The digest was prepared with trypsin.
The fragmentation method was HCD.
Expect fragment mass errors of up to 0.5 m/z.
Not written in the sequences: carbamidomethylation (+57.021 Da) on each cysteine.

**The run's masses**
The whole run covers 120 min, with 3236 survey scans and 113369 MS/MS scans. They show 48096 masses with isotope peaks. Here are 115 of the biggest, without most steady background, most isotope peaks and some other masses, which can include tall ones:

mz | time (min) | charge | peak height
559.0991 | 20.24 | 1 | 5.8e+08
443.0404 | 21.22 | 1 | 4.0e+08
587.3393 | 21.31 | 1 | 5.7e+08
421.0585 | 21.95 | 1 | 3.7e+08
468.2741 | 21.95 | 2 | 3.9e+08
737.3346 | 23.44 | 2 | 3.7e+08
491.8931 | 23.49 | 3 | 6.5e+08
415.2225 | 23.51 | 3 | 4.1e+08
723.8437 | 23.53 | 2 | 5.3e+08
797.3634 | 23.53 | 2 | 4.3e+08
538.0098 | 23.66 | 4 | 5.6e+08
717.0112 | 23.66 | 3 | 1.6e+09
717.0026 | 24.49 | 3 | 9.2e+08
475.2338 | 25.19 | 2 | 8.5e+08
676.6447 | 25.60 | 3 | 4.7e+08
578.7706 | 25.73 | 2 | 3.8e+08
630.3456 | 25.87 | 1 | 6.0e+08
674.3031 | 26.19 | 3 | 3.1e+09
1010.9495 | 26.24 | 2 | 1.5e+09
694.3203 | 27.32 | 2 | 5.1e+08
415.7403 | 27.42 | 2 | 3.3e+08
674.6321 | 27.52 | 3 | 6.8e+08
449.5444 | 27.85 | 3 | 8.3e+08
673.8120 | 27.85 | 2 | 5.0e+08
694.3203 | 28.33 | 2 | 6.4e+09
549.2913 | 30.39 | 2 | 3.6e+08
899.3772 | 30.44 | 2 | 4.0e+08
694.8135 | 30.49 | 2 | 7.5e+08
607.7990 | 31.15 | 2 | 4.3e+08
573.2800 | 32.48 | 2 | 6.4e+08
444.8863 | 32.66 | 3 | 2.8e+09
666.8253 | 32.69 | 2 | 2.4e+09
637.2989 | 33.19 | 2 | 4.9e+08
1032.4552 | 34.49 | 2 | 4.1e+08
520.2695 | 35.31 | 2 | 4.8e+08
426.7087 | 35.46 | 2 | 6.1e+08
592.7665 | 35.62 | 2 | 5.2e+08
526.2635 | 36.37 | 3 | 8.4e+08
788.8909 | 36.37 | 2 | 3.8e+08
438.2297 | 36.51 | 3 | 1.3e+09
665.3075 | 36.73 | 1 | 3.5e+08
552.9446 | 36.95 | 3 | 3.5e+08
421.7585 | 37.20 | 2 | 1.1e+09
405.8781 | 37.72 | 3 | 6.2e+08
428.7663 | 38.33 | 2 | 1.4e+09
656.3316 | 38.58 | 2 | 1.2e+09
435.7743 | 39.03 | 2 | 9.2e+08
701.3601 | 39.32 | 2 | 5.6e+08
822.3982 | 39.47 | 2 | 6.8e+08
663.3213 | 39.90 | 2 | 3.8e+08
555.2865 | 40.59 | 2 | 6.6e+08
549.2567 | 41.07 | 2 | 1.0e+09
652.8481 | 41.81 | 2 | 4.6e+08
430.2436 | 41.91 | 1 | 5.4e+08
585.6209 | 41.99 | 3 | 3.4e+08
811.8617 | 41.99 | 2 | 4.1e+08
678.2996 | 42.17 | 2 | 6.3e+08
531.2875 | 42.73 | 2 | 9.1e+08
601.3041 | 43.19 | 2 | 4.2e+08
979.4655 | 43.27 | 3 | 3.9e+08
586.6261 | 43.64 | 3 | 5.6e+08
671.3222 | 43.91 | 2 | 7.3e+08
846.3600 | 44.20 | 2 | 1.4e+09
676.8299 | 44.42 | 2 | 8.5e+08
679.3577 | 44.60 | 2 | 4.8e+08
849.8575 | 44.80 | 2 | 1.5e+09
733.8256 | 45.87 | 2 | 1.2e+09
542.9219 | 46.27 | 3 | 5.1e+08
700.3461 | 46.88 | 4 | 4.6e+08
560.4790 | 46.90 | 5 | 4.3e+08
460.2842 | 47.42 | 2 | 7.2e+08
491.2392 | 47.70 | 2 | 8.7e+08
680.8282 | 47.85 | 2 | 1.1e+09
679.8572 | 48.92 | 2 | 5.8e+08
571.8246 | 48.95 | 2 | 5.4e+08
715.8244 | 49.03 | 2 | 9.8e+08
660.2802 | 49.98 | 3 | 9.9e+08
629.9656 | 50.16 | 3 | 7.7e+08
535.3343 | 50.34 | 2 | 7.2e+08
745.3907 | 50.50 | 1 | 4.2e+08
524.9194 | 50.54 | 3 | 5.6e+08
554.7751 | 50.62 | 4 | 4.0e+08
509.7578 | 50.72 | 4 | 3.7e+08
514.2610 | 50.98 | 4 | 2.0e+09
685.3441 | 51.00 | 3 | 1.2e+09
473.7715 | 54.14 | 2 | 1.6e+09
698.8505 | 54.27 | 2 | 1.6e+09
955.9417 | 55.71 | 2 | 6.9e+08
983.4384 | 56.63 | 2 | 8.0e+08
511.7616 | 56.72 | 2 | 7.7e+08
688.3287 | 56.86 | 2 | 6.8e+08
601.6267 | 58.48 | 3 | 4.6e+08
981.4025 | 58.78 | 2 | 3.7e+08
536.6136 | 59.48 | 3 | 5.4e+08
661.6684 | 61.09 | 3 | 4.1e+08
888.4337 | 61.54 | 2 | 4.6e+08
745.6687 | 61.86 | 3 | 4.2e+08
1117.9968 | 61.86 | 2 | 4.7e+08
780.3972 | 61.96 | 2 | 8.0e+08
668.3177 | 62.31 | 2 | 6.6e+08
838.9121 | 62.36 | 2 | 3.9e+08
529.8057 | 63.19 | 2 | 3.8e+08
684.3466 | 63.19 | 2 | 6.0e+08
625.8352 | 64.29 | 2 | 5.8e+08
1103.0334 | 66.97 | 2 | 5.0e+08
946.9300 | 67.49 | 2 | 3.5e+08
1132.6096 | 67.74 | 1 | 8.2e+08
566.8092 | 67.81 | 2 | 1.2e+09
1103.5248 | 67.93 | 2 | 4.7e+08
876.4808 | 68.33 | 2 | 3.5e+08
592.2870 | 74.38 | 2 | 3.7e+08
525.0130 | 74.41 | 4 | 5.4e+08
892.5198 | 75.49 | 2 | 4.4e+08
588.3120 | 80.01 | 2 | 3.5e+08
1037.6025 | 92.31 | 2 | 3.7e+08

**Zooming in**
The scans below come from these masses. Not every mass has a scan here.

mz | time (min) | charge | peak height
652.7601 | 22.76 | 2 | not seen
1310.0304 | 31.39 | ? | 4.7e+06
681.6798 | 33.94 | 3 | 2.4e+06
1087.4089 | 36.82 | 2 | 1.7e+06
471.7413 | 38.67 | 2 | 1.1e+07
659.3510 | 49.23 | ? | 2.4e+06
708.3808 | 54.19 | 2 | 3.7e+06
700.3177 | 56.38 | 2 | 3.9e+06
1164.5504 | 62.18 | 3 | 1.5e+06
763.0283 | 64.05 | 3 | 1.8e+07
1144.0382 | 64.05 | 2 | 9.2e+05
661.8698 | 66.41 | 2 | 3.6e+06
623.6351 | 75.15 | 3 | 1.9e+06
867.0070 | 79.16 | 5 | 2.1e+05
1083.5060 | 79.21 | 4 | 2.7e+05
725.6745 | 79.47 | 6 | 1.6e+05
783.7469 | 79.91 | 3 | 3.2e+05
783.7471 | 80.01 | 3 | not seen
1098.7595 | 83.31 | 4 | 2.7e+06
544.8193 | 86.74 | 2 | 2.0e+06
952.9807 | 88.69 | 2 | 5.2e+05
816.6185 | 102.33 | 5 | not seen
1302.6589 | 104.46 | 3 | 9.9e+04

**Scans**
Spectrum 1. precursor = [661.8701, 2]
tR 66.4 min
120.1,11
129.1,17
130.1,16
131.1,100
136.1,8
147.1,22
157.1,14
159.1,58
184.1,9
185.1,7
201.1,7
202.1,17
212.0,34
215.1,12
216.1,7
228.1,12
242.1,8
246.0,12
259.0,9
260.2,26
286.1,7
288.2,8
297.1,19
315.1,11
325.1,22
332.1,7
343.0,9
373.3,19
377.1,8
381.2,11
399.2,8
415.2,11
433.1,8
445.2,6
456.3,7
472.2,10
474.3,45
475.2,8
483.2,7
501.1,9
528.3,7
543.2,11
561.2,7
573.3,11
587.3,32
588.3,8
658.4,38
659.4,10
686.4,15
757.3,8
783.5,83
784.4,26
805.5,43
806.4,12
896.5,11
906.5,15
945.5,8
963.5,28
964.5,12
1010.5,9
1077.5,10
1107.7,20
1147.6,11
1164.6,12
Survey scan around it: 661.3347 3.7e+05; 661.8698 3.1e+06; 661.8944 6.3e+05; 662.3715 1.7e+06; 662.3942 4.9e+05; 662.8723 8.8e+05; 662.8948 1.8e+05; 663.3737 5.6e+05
Fragment annotation: 147.1 y1; 260.2 y2; 373.3 y3; 474.3 y4; 587.3 y5; 658.4 y6; 805.5 y7; 906.5 y8; 963.5 y9; 1077.5 y10; 1164.6 y11; 159.1 b2; 246.0 b3; 129.1 y1-H2O; 242.1 y2-H2O; 456.3 y4-H2O; 945.5 y9-H2O; 1147.6 y11-NH3; 228.1 b3-H2O; 343.0 b4-NH3; 501.1 b6-NH3; 131.1 a2; 332.1 a4; 120.1 Imm-F; 475.2 y4 13C; 588.3 y5 13C; 659.4 y6 13C; 806.4 y7 13C; 964.5 y9 13C
Peptide: SASNGTFALTLLK
Certainty: almost certain

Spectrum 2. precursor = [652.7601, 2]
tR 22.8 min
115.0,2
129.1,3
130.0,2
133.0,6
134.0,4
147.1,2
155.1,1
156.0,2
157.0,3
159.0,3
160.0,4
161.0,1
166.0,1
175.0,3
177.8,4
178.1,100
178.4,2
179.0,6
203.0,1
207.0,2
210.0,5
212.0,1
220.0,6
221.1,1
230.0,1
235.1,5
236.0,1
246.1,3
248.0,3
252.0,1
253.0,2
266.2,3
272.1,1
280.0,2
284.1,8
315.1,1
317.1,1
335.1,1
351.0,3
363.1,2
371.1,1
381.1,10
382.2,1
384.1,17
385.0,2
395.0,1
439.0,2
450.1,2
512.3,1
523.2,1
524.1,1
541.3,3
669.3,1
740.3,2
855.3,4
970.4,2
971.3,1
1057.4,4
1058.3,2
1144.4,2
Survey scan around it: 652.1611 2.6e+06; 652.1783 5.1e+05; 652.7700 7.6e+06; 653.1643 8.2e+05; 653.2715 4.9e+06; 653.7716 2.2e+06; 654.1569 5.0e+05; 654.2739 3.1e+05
Fragment annotation: 147.1 y1; 284.1 y2; 381.1 y3; 541.3 y4; 855.3 y6; 1057.4 y8; 248.0 b2; 450.1 b4; 129.1 y1-H2O; 266.2 y2-H2O; 133.0 a1; 220.0 a2; 159.0 Imm-W; 382.2 y3 13C; 1058.3 y8 13C
Peptide: CSSDWQCPHK
Certainty: almost certain

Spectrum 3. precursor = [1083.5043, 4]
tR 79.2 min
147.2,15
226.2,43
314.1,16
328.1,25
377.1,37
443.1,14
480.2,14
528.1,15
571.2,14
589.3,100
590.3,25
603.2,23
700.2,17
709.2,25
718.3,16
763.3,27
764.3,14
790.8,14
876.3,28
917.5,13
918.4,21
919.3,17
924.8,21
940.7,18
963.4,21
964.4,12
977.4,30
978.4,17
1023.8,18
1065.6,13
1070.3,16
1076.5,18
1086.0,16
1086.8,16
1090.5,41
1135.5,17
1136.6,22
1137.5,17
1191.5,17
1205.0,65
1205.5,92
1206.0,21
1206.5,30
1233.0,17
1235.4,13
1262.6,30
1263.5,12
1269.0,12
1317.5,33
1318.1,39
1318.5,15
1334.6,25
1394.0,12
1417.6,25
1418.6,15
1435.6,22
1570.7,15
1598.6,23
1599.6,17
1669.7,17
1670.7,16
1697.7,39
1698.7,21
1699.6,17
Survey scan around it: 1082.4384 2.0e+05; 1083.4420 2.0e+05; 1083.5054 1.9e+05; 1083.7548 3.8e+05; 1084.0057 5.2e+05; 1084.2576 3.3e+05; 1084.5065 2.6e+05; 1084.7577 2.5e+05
Fragment annotation: 147.2 y1; 377.1 y3; 589.3 y5; 963.4 y8; 1076.5 y9; 1191.5 y10; 1262.6 y11; 700.2 y12^2; 1205.0 y21^2; 1318.1 y23^2; 763.3 b6; 876.3 b7; 977.4 b8; 1090.5 b9; 1205.5 b10; 603.2 b10^2; 1334.6 b11; 1435.6 b12; 718.3 b12^2; 1598.6 b13; 1697.7 b14; 1023.8 b26^3; 1570.7 b27^2; 1086.0 b28^3; 571.2 y5-H2O; 1417.6 b12-H2O; 226.2 a2; 1669.7 a14; 1269.0 y22^2 or b22^2; 590.3 y5 13C; 764.3 b6 13C; 964.4 y8 13C; 978.4 b8 13C; 1263.5 y11 13C; 1599.6 b13 13C; 1698.7 b14 13C
Peptide: RPCFSDLTLDETYVPKPFD(-h2o)GESFTFHADICTLPDTEK
Certainty: about even
Alternatives: RPCFSDLTLDETYVPKPFDGES(-h2o)FTFHADICTLPDTEK, less likely; RPCFSDLTLDETYVPKPFDGE(-h2o)SFTFHADICTLPDTEK, less likely; RPCFSDLTLDETYVPKPFDGESFT(-h2o)FHADICTLPDTEK, less likely

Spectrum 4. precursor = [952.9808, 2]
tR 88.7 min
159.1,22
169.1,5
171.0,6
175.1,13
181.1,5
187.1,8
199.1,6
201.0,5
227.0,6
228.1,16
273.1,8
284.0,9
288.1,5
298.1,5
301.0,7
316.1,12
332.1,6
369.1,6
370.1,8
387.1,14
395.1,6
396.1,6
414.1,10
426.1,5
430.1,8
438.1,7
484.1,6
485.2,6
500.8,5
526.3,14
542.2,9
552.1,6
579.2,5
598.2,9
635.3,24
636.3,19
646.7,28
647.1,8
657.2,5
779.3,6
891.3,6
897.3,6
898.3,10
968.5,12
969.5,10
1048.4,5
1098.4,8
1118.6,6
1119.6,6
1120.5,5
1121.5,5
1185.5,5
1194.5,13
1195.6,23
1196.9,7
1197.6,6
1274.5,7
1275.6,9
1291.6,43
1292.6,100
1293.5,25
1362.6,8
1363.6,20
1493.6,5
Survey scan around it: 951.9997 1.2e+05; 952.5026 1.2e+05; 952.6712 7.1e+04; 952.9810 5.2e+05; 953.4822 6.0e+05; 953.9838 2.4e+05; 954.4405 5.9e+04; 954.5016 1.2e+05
Fragment annotation: 175.1 y1; 288.1 y2; 635.3 y5; 897.3 y7; 968.5 y8; 1194.5 y10; 598.2 y10^2; 1291.6 y11; 646.7 y11^2; 1362.6 y12; 228.1 b2; 414.1 b3; 1274.5 y11-NH3; 526.3 b4-NH3; 159.1 Imm-W
Peptide: LNWEAPPEAFDSFLLR
Certainty: almost certain

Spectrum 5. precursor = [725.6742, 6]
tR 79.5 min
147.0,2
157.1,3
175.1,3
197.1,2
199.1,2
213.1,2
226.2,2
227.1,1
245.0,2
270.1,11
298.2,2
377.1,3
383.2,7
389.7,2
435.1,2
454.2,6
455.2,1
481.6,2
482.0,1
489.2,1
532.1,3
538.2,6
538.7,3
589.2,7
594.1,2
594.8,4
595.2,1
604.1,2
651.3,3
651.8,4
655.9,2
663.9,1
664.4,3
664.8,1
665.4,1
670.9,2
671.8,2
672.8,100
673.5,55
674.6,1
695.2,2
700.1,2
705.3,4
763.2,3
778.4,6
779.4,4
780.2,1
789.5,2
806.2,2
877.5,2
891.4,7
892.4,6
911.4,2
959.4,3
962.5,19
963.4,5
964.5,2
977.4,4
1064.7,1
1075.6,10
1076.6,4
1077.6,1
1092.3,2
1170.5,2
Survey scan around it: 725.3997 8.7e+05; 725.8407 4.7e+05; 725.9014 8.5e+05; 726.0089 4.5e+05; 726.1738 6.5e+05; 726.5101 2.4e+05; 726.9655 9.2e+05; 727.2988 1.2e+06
Fragment annotation: 147.0 y1; 377.1 y3; 589.2 y5; 538.7 y9^2; 763.2 b6; 977.4 b8; 959.4 b8-H2O
Peptide: RPCFSDLTLDETYVPKPFDGESFTFHADICTLPDTEK
Certainty: highly likely

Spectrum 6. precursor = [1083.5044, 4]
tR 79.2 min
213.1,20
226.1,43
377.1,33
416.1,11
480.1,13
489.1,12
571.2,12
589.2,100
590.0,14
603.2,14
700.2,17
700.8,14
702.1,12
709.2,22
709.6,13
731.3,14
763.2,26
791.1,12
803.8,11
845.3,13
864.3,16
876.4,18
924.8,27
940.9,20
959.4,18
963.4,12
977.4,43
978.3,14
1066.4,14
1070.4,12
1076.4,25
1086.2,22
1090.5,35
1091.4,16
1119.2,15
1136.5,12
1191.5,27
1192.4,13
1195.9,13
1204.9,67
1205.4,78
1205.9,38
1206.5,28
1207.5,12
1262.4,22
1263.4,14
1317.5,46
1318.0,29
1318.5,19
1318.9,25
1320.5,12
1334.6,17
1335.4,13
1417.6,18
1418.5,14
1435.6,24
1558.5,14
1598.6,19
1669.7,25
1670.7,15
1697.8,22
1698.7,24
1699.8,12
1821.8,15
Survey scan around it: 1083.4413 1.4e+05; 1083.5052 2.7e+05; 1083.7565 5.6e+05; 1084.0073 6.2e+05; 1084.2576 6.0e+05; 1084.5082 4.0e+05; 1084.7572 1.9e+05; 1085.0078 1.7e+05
Fragment annotation: 377.1 y3; 589.2 y5; 963.4 y8; 1076.4 y9; 1191.5 y10; 1262.4 y11; 700.2 y12^2; 1204.9 y21^2; 803.8 y21^3; 1317.5 y23^2; 763.2 b6; 876.4 b7; 977.4 b8; 1090.5 b9; 603.2 b10^2; 1334.6 b11; 1435.6 b12; 1598.6 b13; 1697.8 b14; 571.2 y5-H2O; 959.4 b8-H2O; 1417.6 b12-H2O; 226.1 a2; 1669.7 a14; 978.3 b8 13C; 1091.4 b9 13C; 1192.4 y10 13C; 1263.4 y11 13C; 1335.4 b11 13C; 1418.5 b12-H2O 13C; 1698.7 b14 13C
Peptide: RPCFSDLTLDETYVPKPFD(-h2o)GESFTFHADICTLPDTEK
Certainty: about even
Alternatives: RPCFSDLTLDETYVPKPFDGES(-h2o)FTFHADICTLPDTEK, less likely; RPCFSDLTLDETYVPKPFDGE(-h2o)SFTFHADICTLPDTEK, less likely; RPCFSDLTLDETYVPKPFDGESFT(-h2o)FHADICTLPDTEK, less likely

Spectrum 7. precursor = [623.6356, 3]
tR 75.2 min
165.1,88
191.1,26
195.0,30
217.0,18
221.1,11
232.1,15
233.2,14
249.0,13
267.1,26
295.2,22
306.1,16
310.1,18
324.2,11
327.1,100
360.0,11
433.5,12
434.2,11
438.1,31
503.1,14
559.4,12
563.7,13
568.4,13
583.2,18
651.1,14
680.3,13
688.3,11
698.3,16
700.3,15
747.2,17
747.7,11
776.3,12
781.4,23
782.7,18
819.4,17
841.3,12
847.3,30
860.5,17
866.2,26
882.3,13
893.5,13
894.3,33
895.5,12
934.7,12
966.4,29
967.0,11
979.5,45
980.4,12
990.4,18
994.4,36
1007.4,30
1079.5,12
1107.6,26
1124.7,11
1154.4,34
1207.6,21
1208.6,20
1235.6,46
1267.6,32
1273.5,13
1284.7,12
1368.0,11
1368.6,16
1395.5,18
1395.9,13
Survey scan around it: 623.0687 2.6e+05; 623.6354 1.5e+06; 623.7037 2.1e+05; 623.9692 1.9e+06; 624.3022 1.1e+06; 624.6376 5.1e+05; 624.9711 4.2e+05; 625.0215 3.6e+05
Fragment annotation: 327.1 y3; 568.4 y5; 688.3 y11^2; 781.4 y13^2; 747.2 b6; 894.3 b7; 1007.4 b8; 1154.4 b9; 651.1 b10^2; 310.1 y3-NH3; 438.1 y4-NH3; 698.3 y6-NH3; 895.5 b7 13C
Peptide: FCADRPFLFFIQHGN
Certainty: almost certain

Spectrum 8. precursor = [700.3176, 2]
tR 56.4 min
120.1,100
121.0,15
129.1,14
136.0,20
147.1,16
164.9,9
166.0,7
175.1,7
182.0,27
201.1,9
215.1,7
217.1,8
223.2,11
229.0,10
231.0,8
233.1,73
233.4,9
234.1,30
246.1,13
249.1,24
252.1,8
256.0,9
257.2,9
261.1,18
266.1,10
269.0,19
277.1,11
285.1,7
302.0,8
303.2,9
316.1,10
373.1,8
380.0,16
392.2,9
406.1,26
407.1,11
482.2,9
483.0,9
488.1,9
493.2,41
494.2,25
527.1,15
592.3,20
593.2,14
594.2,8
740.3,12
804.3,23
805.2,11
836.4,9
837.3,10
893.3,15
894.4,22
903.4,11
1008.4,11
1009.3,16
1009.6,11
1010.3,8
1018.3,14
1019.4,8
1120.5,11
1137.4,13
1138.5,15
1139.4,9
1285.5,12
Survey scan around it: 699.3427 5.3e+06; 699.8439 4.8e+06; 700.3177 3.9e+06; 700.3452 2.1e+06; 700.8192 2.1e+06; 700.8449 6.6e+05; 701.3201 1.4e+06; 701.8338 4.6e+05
Fragment annotation: 182.0 y1; 269.0 y2; 129.1 b2; 266.1 b3; 380.0 b4; 527.1 b5; 804.3 b7; 903.4 b8; 1018.3 b9; 252.1 y2-NH3; 120.1 Imm-F; 136.0 Imm-Y; 805.2 b7 13C; 1019.4 b9 13C
Peptide: AGHNFYNVDLSY
Certainty: almost certain

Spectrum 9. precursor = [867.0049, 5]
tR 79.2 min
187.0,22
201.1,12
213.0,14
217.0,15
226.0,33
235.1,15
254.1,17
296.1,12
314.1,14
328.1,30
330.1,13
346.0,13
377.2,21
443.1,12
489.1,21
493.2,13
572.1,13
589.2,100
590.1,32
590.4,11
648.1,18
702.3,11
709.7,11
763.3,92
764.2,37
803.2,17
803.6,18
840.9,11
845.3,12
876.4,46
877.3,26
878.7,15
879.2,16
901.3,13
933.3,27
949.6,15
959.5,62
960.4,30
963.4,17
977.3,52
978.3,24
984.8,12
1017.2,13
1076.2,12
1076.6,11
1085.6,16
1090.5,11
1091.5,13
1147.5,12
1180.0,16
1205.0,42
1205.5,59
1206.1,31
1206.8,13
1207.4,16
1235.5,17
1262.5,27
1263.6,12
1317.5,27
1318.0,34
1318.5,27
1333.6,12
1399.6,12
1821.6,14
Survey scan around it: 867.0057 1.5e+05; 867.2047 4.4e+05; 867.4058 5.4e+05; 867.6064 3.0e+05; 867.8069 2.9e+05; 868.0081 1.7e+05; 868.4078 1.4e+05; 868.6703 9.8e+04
Fragment annotation: 377.2 y3; 589.2 y5; 702.3 y6; 803.2 y7; 963.4 y8; 1076.6 y9; 1262.5 y11; 1399.6 y12; 1205.0 y21^2; 1318.0 y23^2; 878.7 y23^3; 254.1 b2; 648.1 b5; 763.3 b6; 876.4 b7; 977.3 b8; 489.1 b8^2; 1090.5 b9; 1205.5 b10; 1147.5 y20-H2O^2; 1333.6 b23-H2O^2; 226.0 a2; 590.1 y5 13C; 764.2 b6 13C; 877.3 b7 13C; 978.3 b8 13C; 1263.6 y11 13C
Peptide: RPCFSDLTLDETYVPKPFD(-h2o)GESFTFHADICTLPDTEK
Certainty: less likely
Alternatives: RPCFSDLTLDETYVPKPFDGES(-h2o)FTFHADICTLPDTEK, less likely; RPCFSDLTLDETYVPKPFDGE(-h2o)SFTFHADICTLPDTEK, less likely

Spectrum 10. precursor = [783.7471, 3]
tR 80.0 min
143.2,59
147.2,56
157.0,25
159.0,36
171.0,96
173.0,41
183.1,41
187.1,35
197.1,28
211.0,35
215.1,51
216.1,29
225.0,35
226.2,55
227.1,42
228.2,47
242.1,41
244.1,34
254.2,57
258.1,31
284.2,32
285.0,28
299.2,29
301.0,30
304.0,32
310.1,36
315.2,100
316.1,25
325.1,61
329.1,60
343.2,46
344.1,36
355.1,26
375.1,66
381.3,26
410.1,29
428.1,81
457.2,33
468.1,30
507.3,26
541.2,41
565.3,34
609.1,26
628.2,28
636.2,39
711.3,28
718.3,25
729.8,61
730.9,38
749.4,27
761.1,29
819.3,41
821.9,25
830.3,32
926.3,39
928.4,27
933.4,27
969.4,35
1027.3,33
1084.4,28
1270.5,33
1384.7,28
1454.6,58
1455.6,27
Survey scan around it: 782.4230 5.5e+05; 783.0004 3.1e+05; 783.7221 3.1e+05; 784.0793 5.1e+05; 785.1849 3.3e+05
Fragment annotation: 147.2 y1; 310.1 y2; 457.2 y3; 819.3 y6; 410.1 y6^2; 1027.3 y8; 1084.4 y9; 1270.5 y11; 636.2 y11^2; 1454.6 y13; 926.3 y17^2; 171.0 b2; 242.1 b3; 343.2 b4; 355.1 b8^2; 325.1 b4-H2O; 1455.6 y13 13C
Peptide: AVATVGPISVAIDAGHASFQFYK
Certainty: almost certain

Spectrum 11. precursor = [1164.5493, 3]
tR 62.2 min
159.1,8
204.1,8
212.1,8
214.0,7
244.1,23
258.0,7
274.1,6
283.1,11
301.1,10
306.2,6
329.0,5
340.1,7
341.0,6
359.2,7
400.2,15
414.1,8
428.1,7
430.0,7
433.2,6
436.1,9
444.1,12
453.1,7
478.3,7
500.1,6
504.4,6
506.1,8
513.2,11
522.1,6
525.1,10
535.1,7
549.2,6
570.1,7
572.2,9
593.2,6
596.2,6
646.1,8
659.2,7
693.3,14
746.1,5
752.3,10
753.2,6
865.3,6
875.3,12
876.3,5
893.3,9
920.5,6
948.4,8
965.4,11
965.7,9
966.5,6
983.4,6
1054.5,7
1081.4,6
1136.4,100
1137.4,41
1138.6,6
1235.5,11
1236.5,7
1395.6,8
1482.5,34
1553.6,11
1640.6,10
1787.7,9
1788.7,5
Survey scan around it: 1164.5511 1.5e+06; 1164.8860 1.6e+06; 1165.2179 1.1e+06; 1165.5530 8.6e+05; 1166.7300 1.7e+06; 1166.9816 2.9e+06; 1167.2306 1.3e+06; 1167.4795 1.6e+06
Fragment annotation: no assignments
Peptide: no peptide assigned

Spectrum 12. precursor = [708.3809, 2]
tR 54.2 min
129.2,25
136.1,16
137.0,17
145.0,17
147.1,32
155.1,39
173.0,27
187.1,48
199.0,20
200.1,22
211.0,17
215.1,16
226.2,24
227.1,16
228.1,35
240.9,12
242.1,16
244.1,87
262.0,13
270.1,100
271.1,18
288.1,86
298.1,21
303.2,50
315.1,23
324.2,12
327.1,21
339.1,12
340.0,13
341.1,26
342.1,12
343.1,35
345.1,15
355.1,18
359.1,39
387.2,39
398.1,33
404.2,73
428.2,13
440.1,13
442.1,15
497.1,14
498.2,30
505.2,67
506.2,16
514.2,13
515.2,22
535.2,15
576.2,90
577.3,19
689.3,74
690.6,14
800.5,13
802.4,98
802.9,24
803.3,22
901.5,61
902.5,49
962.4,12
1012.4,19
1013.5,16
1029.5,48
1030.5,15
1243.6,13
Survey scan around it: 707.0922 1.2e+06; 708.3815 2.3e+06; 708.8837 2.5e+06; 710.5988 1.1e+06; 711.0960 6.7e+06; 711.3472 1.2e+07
Fragment annotation: 147.1 y1; 244.1 y2; 404.2 y3; 505.2 y4; 576.2 y5; 689.3 y6; 345.1 y6^2; 802.4 y7; 901.5 y8; 1029.5 y9; 1243.6 y11; 173.0 b2; 288.1 b3; 387.2 b4; 515.2 b5; 129.2 y1-H2O; 226.2 y2-H2O; 155.1 b2-H2O; 270.1 b3-H2O; 498.2 b5-NH3; 145.0 a2; 359.1 a4; 1012.4 b10 or y9-NH3; 506.2 y4 13C; 577.3 y5 13C; 1030.5 y9 13C
Peptide: ATDVQVLLATCPK
Certainty: almost certain

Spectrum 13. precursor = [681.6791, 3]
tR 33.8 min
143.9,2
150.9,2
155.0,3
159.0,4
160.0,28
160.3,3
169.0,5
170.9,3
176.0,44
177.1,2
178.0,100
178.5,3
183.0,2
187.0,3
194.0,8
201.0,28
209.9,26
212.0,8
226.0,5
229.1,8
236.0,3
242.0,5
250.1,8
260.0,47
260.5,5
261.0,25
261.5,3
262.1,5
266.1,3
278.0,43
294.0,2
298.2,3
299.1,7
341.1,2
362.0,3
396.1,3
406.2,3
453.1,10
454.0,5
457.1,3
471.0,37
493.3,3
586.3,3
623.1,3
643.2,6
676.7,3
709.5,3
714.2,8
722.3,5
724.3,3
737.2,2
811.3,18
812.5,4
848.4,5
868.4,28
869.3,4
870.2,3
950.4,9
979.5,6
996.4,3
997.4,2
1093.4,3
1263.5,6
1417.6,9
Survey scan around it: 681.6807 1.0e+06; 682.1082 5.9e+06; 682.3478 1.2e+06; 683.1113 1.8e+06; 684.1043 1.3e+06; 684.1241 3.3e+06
Fragment annotation: 457.1 y4; 586.3 y5; 643.2 y6; 714.2 y7; 811.3 y8; 406.2 y8^2; 868.4 y9; 996.4 y10; 1093.4 y11; 1263.5 y13; 1417.6 y15; 709.5 y15^2; 229.1 b2; 950.4 b10; 201.0 a2; 812.5 y8 13C; 869.3 y9 13C; 997.4 y10 13C
Peptide: DIVGP(ox)KGPP(ox)GPQGPAGEQGPR
Certainty: about even
Alternatives: DIVGPKGP(ox)P(ox)GPQGPAGEQGPR, less likely

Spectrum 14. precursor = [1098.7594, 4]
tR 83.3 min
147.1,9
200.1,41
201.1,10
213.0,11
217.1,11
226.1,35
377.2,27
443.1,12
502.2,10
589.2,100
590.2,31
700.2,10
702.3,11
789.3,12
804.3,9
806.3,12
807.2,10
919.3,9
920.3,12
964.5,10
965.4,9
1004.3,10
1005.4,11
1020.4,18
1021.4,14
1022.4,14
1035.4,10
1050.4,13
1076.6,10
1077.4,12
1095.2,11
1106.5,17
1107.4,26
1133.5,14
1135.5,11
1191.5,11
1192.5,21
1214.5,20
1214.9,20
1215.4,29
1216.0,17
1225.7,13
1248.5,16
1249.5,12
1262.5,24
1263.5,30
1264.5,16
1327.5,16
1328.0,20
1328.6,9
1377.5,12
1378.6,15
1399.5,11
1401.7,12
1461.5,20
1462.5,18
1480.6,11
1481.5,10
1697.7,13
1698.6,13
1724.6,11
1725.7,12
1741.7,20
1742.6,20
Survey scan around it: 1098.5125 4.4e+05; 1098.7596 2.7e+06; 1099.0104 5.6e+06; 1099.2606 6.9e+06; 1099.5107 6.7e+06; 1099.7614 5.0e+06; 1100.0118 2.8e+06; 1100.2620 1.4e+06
Fragment annotation: 147.1 y1; 377.2 y3; 589.2 y5; 702.3 y6; 1076.6 y9; 1191.5 y10; 1262.5 y11; 1399.5 y12; 1214.5 y21^2; 1263.5 y33^3; 200.1 b1; 806.3 b6; 1020.4 b8; 1133.5 b9; 1248.5 b10; 1377.5 b11; 1106.5 b28^3; 789.3 b6-NH3; 1461.5 b12-NH3; 919.3 b7 or b15^2; 590.2 y5 13C; 1021.4 b8 13C; 1249.5 b10 13C; 1462.5 b12-NH3 13C
Peptide: (carb)-RPCFSDLTLDETYVPKPFDGESFTFHADICTLPDTEK
Certainty: less likely

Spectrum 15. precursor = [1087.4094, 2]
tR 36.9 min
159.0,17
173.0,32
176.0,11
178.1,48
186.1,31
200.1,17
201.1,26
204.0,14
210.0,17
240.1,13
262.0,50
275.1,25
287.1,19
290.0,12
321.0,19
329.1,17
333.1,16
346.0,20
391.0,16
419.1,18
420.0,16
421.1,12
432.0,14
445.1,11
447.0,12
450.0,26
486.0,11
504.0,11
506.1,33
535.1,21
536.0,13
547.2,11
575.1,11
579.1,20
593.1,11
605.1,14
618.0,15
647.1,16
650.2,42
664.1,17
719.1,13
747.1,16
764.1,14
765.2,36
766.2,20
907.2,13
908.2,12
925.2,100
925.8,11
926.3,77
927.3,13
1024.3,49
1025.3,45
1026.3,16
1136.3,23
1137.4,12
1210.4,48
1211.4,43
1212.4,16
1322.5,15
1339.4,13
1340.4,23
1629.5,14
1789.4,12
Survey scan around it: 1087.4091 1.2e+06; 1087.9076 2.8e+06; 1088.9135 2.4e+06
Fragment annotation: 262.0 y2; 333.1 y3; 535.1 y5; 650.2 y6; 765.2 y7; 925.2 y8; 1024.3 y9; 1210.4 y10; 1339.4 y11; 201.1 b2; 747.1 y7-H2O; 907.2 y8-H2O; 240.1 b3-H2O; 173.0 a2; 159.0 Imm-W; 766.2 y7 13C; 1211.4 y10 13C
Peptide: VTGQCCEEWVCDDDSAKD
Certainty: almost certain

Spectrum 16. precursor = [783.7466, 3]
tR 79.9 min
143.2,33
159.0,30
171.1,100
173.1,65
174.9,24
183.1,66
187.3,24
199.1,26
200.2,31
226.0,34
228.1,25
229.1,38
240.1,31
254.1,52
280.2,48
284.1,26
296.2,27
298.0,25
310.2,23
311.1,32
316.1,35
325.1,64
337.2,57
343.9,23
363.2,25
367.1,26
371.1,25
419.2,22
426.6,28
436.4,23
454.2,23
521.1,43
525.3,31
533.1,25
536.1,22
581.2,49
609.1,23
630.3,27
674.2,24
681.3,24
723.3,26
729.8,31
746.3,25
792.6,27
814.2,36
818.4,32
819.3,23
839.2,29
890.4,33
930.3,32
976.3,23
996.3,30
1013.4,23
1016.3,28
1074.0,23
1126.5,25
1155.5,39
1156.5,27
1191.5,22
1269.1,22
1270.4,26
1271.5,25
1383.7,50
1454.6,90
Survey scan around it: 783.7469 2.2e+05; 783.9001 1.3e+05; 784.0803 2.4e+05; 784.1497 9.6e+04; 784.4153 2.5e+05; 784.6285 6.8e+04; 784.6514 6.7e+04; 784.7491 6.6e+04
The same precursor as scan 10 and at about the same time. The peaks in common include that scan's b2, y2, y6 and y13.
Fragment annotation: 310.2 y2; 229.1 y3^2; 367.1 y5^2; 819.3 y6; 890.4 y7; 1155.5 y10; 1383.7 y12; 1454.6 y13; 171.1 b2; 325.1 b4-H2O; 143.2 a2; 1156.5 y10 13C
Peptide: AVATVGPISVAIDAGHASFQFYK
Certainty: highly likely

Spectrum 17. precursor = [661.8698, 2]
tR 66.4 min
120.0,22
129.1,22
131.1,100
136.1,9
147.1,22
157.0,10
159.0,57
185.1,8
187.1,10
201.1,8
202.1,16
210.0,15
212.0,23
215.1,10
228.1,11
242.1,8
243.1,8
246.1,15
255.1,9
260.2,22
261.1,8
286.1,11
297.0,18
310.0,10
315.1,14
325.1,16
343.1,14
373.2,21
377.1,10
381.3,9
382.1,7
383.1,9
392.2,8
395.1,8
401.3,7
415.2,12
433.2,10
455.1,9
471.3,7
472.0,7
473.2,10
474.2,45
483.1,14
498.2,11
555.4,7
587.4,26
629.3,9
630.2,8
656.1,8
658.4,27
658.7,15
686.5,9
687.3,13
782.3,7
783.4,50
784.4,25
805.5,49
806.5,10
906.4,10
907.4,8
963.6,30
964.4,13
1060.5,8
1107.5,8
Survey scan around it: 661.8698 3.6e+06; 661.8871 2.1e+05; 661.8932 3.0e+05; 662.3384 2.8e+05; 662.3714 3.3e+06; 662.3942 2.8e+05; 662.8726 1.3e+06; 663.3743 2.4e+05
Same precursor as scan 1 and at about the same time. The peaks in common include scan 1's y2, y3, y4, y5, y6, y7, y8 and y9.
Fragment annotation: 147.1 y1; 260.2 y2; 373.2 y3; 474.2 y4; 587.4 y5; 658.4 y6; 805.5 y7; 906.4 y8; 963.6 y9; 159.0 b2; 246.1 b3; 129.1 y1-H2O; 242.1 y2-H2O; 243.1 y2-NH3; 1060.5 y10-NH3; 228.1 b3-H2O; 343.1 b4-NH3; 131.1 a2; 120.0 Imm-F; 806.5 y7 13C; 964.4 y9 13C
Peptide: SASNGTFALTLLK
Certainty: almost certain

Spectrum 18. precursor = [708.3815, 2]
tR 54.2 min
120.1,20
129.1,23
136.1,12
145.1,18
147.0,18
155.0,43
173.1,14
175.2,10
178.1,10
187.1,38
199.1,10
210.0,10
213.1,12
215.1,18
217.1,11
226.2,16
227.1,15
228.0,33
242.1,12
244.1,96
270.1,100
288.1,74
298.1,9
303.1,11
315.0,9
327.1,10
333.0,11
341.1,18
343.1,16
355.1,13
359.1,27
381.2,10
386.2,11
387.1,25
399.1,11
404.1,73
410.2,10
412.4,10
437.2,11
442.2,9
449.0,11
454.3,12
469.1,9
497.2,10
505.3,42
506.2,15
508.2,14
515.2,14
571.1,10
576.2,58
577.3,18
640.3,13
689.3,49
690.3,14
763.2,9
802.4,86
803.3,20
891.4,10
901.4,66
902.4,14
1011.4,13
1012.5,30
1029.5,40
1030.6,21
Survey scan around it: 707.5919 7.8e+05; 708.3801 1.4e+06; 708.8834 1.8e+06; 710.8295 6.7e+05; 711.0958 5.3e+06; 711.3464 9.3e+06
Same precursor as scan 12 and at about the same time. Shared peaks include scan 12's y2, y3, y4, y5, y6, y7, y8 and y9.
Fragment annotation: 147.0 y1; 244.1 y2; 404.1 y3; 505.3 y4; 576.2 y5; 689.3 y6; 802.4 y7; 901.4 y8; 1029.5 y9; 173.1 b2; 288.1 b3; 515.2 b5; 1012.5 b10; 129.1 y1-H2O; 226.2 y2-H2O; 386.2 y3-H2O; 155.0 b2-H2O; 270.1 b3-H2O; 497.2 b5-H2O; 145.1 a2; 359.1 a4; 387.1 b4 or y3-NH3; 506.2 y4 13C; 577.3 y5 13C; 690.3 y6 13C; 803.3 y7 13C; 902.4 y8 13C; 1030.6 y9 13C
Peptide: ATDVQVLLATCPK
Certainty: almost certain

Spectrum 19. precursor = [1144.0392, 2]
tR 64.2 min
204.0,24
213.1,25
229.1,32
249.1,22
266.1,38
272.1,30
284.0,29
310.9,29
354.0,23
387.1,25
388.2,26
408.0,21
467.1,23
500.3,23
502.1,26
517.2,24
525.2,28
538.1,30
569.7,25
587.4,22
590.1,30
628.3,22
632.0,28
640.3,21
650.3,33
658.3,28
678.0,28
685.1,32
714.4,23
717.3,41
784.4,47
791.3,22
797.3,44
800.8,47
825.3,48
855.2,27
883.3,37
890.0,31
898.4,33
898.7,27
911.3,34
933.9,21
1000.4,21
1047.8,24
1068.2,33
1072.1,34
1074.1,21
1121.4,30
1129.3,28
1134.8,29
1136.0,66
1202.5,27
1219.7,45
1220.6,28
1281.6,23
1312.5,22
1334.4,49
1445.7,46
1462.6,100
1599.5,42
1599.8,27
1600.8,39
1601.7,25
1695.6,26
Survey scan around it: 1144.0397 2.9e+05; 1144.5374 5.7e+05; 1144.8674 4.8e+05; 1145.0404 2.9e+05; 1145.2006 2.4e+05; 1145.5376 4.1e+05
Fragment annotation: 388.2 y3; 517.2 y4; 717.3 y6; 1072.1 y9; 1219.7 y10; 1334.4 y11; 1462.6 y12; 1599.5 y13; 800.8 y13^2; 825.3 b9; 1068.2 b11; 1202.5 y10-NH3; 791.3 y13-H2O^2; 204.0 a3; 1134.8 precursor-H2O^2; 1220.6 y10 13C
Peptide: SSGGGENVHQDFQNLLSEVNR
Certainty: highly likely

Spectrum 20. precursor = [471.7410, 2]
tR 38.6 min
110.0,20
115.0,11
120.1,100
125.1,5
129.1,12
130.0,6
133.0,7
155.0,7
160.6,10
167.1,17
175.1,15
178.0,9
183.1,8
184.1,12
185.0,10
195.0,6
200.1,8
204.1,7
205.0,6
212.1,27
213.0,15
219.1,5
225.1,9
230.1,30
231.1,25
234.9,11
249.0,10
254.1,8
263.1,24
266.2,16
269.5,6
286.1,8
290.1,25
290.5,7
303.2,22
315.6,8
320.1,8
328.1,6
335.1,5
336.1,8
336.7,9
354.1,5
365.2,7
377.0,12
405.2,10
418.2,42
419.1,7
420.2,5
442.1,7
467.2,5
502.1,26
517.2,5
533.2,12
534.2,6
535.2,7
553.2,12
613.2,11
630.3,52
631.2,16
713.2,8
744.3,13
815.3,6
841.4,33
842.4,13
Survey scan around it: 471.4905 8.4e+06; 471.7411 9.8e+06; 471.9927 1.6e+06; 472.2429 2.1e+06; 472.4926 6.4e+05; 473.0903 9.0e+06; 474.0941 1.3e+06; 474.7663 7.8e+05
Fragment annotation: 175.1 y1; 263.1 y4^2; 303.2 b3; 418.2 b4; 517.2 b5; 286.1 b3-NH3; 613.2 b6-H2O; 110.0 Imm-H; 419.1 b4 13C
Peptide: KSSDVNHR
Certainty: less likely

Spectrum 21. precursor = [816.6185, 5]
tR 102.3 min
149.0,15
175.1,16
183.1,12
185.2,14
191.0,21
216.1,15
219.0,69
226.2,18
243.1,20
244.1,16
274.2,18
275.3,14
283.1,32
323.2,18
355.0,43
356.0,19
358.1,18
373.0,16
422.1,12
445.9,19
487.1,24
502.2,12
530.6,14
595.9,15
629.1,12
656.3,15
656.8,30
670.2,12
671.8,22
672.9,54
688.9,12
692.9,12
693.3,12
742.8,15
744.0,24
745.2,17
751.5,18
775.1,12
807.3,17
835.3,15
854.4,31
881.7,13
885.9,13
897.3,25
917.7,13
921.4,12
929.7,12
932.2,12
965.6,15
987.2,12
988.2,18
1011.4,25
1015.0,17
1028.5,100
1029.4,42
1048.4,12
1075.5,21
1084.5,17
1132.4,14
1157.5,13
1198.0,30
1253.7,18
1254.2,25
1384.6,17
Fragment annotation: 175.1 y1; 1028.5 y8; 1384.6 y11; 692.9 y11^2; 929.7 y15^2; 1075.5 y17^2; 1132.4 y18^2; 219.0 b2; 965.6 b17^2; 191.0 a2; 1253.7 y20^2 or y10-NH3; 1029.4 y8 13C
Peptide: AFVPGQPFELQFLVLENEYQVFVNNKPICQFAHR
Certainty: highly likely

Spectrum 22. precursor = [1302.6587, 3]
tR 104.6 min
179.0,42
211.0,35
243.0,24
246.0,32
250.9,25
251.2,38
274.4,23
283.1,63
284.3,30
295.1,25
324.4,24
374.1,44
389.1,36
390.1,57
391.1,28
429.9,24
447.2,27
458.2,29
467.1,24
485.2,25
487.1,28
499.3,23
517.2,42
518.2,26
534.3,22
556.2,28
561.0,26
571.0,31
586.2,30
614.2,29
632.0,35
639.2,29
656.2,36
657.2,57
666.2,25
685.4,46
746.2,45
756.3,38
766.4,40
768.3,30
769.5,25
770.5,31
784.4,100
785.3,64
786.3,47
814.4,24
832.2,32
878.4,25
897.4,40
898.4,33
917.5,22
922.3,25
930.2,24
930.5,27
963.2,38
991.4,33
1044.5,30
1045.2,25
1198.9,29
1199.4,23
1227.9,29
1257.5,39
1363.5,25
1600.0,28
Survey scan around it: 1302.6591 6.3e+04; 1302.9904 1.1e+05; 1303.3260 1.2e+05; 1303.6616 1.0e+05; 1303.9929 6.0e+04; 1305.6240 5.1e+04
Fragment annotation: 179.0 y1; 389.1 y3; 517.2 y4; 991.4 y8; 251.2 b2; 467.1 b4; 685.4 b6; 784.4 b7; 534.3 b10^2; 656.2 b12^2; 1198.9 b21^2; 499.3 y4-H2O; 614.2 y5-NH3; 766.4 b7-H2O; 785.3 b7 13C
Peptide: LHTDAFVPGQPFELQFLVLENEYQVFVNNKPIC
Certainty: highly likely

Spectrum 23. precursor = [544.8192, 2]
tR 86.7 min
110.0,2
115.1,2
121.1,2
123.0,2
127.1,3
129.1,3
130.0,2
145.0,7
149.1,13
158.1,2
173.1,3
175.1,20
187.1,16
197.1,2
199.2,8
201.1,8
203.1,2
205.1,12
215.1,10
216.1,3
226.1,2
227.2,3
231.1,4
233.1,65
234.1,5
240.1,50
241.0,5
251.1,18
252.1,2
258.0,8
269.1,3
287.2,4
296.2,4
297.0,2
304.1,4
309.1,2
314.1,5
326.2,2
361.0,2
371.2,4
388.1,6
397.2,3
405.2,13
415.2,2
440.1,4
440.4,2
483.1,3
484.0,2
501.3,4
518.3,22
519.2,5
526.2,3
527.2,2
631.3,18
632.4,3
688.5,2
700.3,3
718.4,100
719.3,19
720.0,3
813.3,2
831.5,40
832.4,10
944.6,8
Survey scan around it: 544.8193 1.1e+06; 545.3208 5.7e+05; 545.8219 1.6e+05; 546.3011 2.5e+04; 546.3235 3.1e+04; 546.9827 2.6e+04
Fragment annotation: 175.1 y1; 304.1 y2; 405.2 y3; 518.3 y4; 631.3 y5; 718.4 y6; 831.5 y7; 944.6 y8; 145.0 b1; 258.0 b2; 371.2 b3; 287.2 y2-NH3; 388.1 y3-NH3; 501.3 y4-NH3; 700.3 y6-H2O; 240.1 b2-H2O; 251.1 y4-H2O^2 or y4-NH3^2; 519.2 y4 13C; 632.4 y5 13C; 719.3 y6 13C; 832.4 y7 13C
Peptide: (carb)-TLISILTER
Certainty: highly likely

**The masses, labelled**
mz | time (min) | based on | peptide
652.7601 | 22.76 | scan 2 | CSSDWQCPHK
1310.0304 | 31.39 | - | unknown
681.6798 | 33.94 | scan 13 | DIVGP(ox)KGPP(ox)GPQGPAGEQGPR (uncertain)
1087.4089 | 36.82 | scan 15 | VTGQCCEEWVCDDDSAKD
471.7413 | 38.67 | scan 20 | KSSDVNHR (only a guess)
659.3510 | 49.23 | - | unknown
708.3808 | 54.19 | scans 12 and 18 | ATDVQVLLATCPK
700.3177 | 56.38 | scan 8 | AGHNFYNVDLSY
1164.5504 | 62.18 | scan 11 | unknown
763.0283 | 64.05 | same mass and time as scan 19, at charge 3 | SSGGGENVHQDFQNLLSEVNR
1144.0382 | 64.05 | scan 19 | SSGGGENVHQDFQNLLSEVNR
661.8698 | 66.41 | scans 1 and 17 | SASNGTFALTLLK
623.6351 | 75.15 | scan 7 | FCADRPFLFFIQHGN
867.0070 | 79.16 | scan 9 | RPCFSDLTLDETYVPKPFD(-h2o)GESFTFHADICTLPDTEK (only a guess)
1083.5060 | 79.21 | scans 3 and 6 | RPCFSDLTLDETYVPKPFD(-h2o)GESFTFHADICTLPDTEK (site uncertain)
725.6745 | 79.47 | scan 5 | RPCFSDLTLDETYVPKPFDGESFTFHADICTLPDTEK
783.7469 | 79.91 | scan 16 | AVATVGPISVAIDAGHASFQFYK
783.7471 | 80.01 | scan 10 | AVATVGPISVAIDAGHASFQFYK
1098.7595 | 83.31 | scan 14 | (carb)-RPCFSDLTLDETYVPKPFDGESFTFHADICTLPDTEK (only a guess)
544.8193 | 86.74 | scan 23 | (carb)-TLISILTER
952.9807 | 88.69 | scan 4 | LNWEAPPEAFDSFLLR
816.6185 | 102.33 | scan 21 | AFVPGQPFELQFLVLENEYQVFVNNKPICQFAHR
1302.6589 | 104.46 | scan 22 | LHTDAFVPGQPFELQFLVLENEYQVFVNNKPIC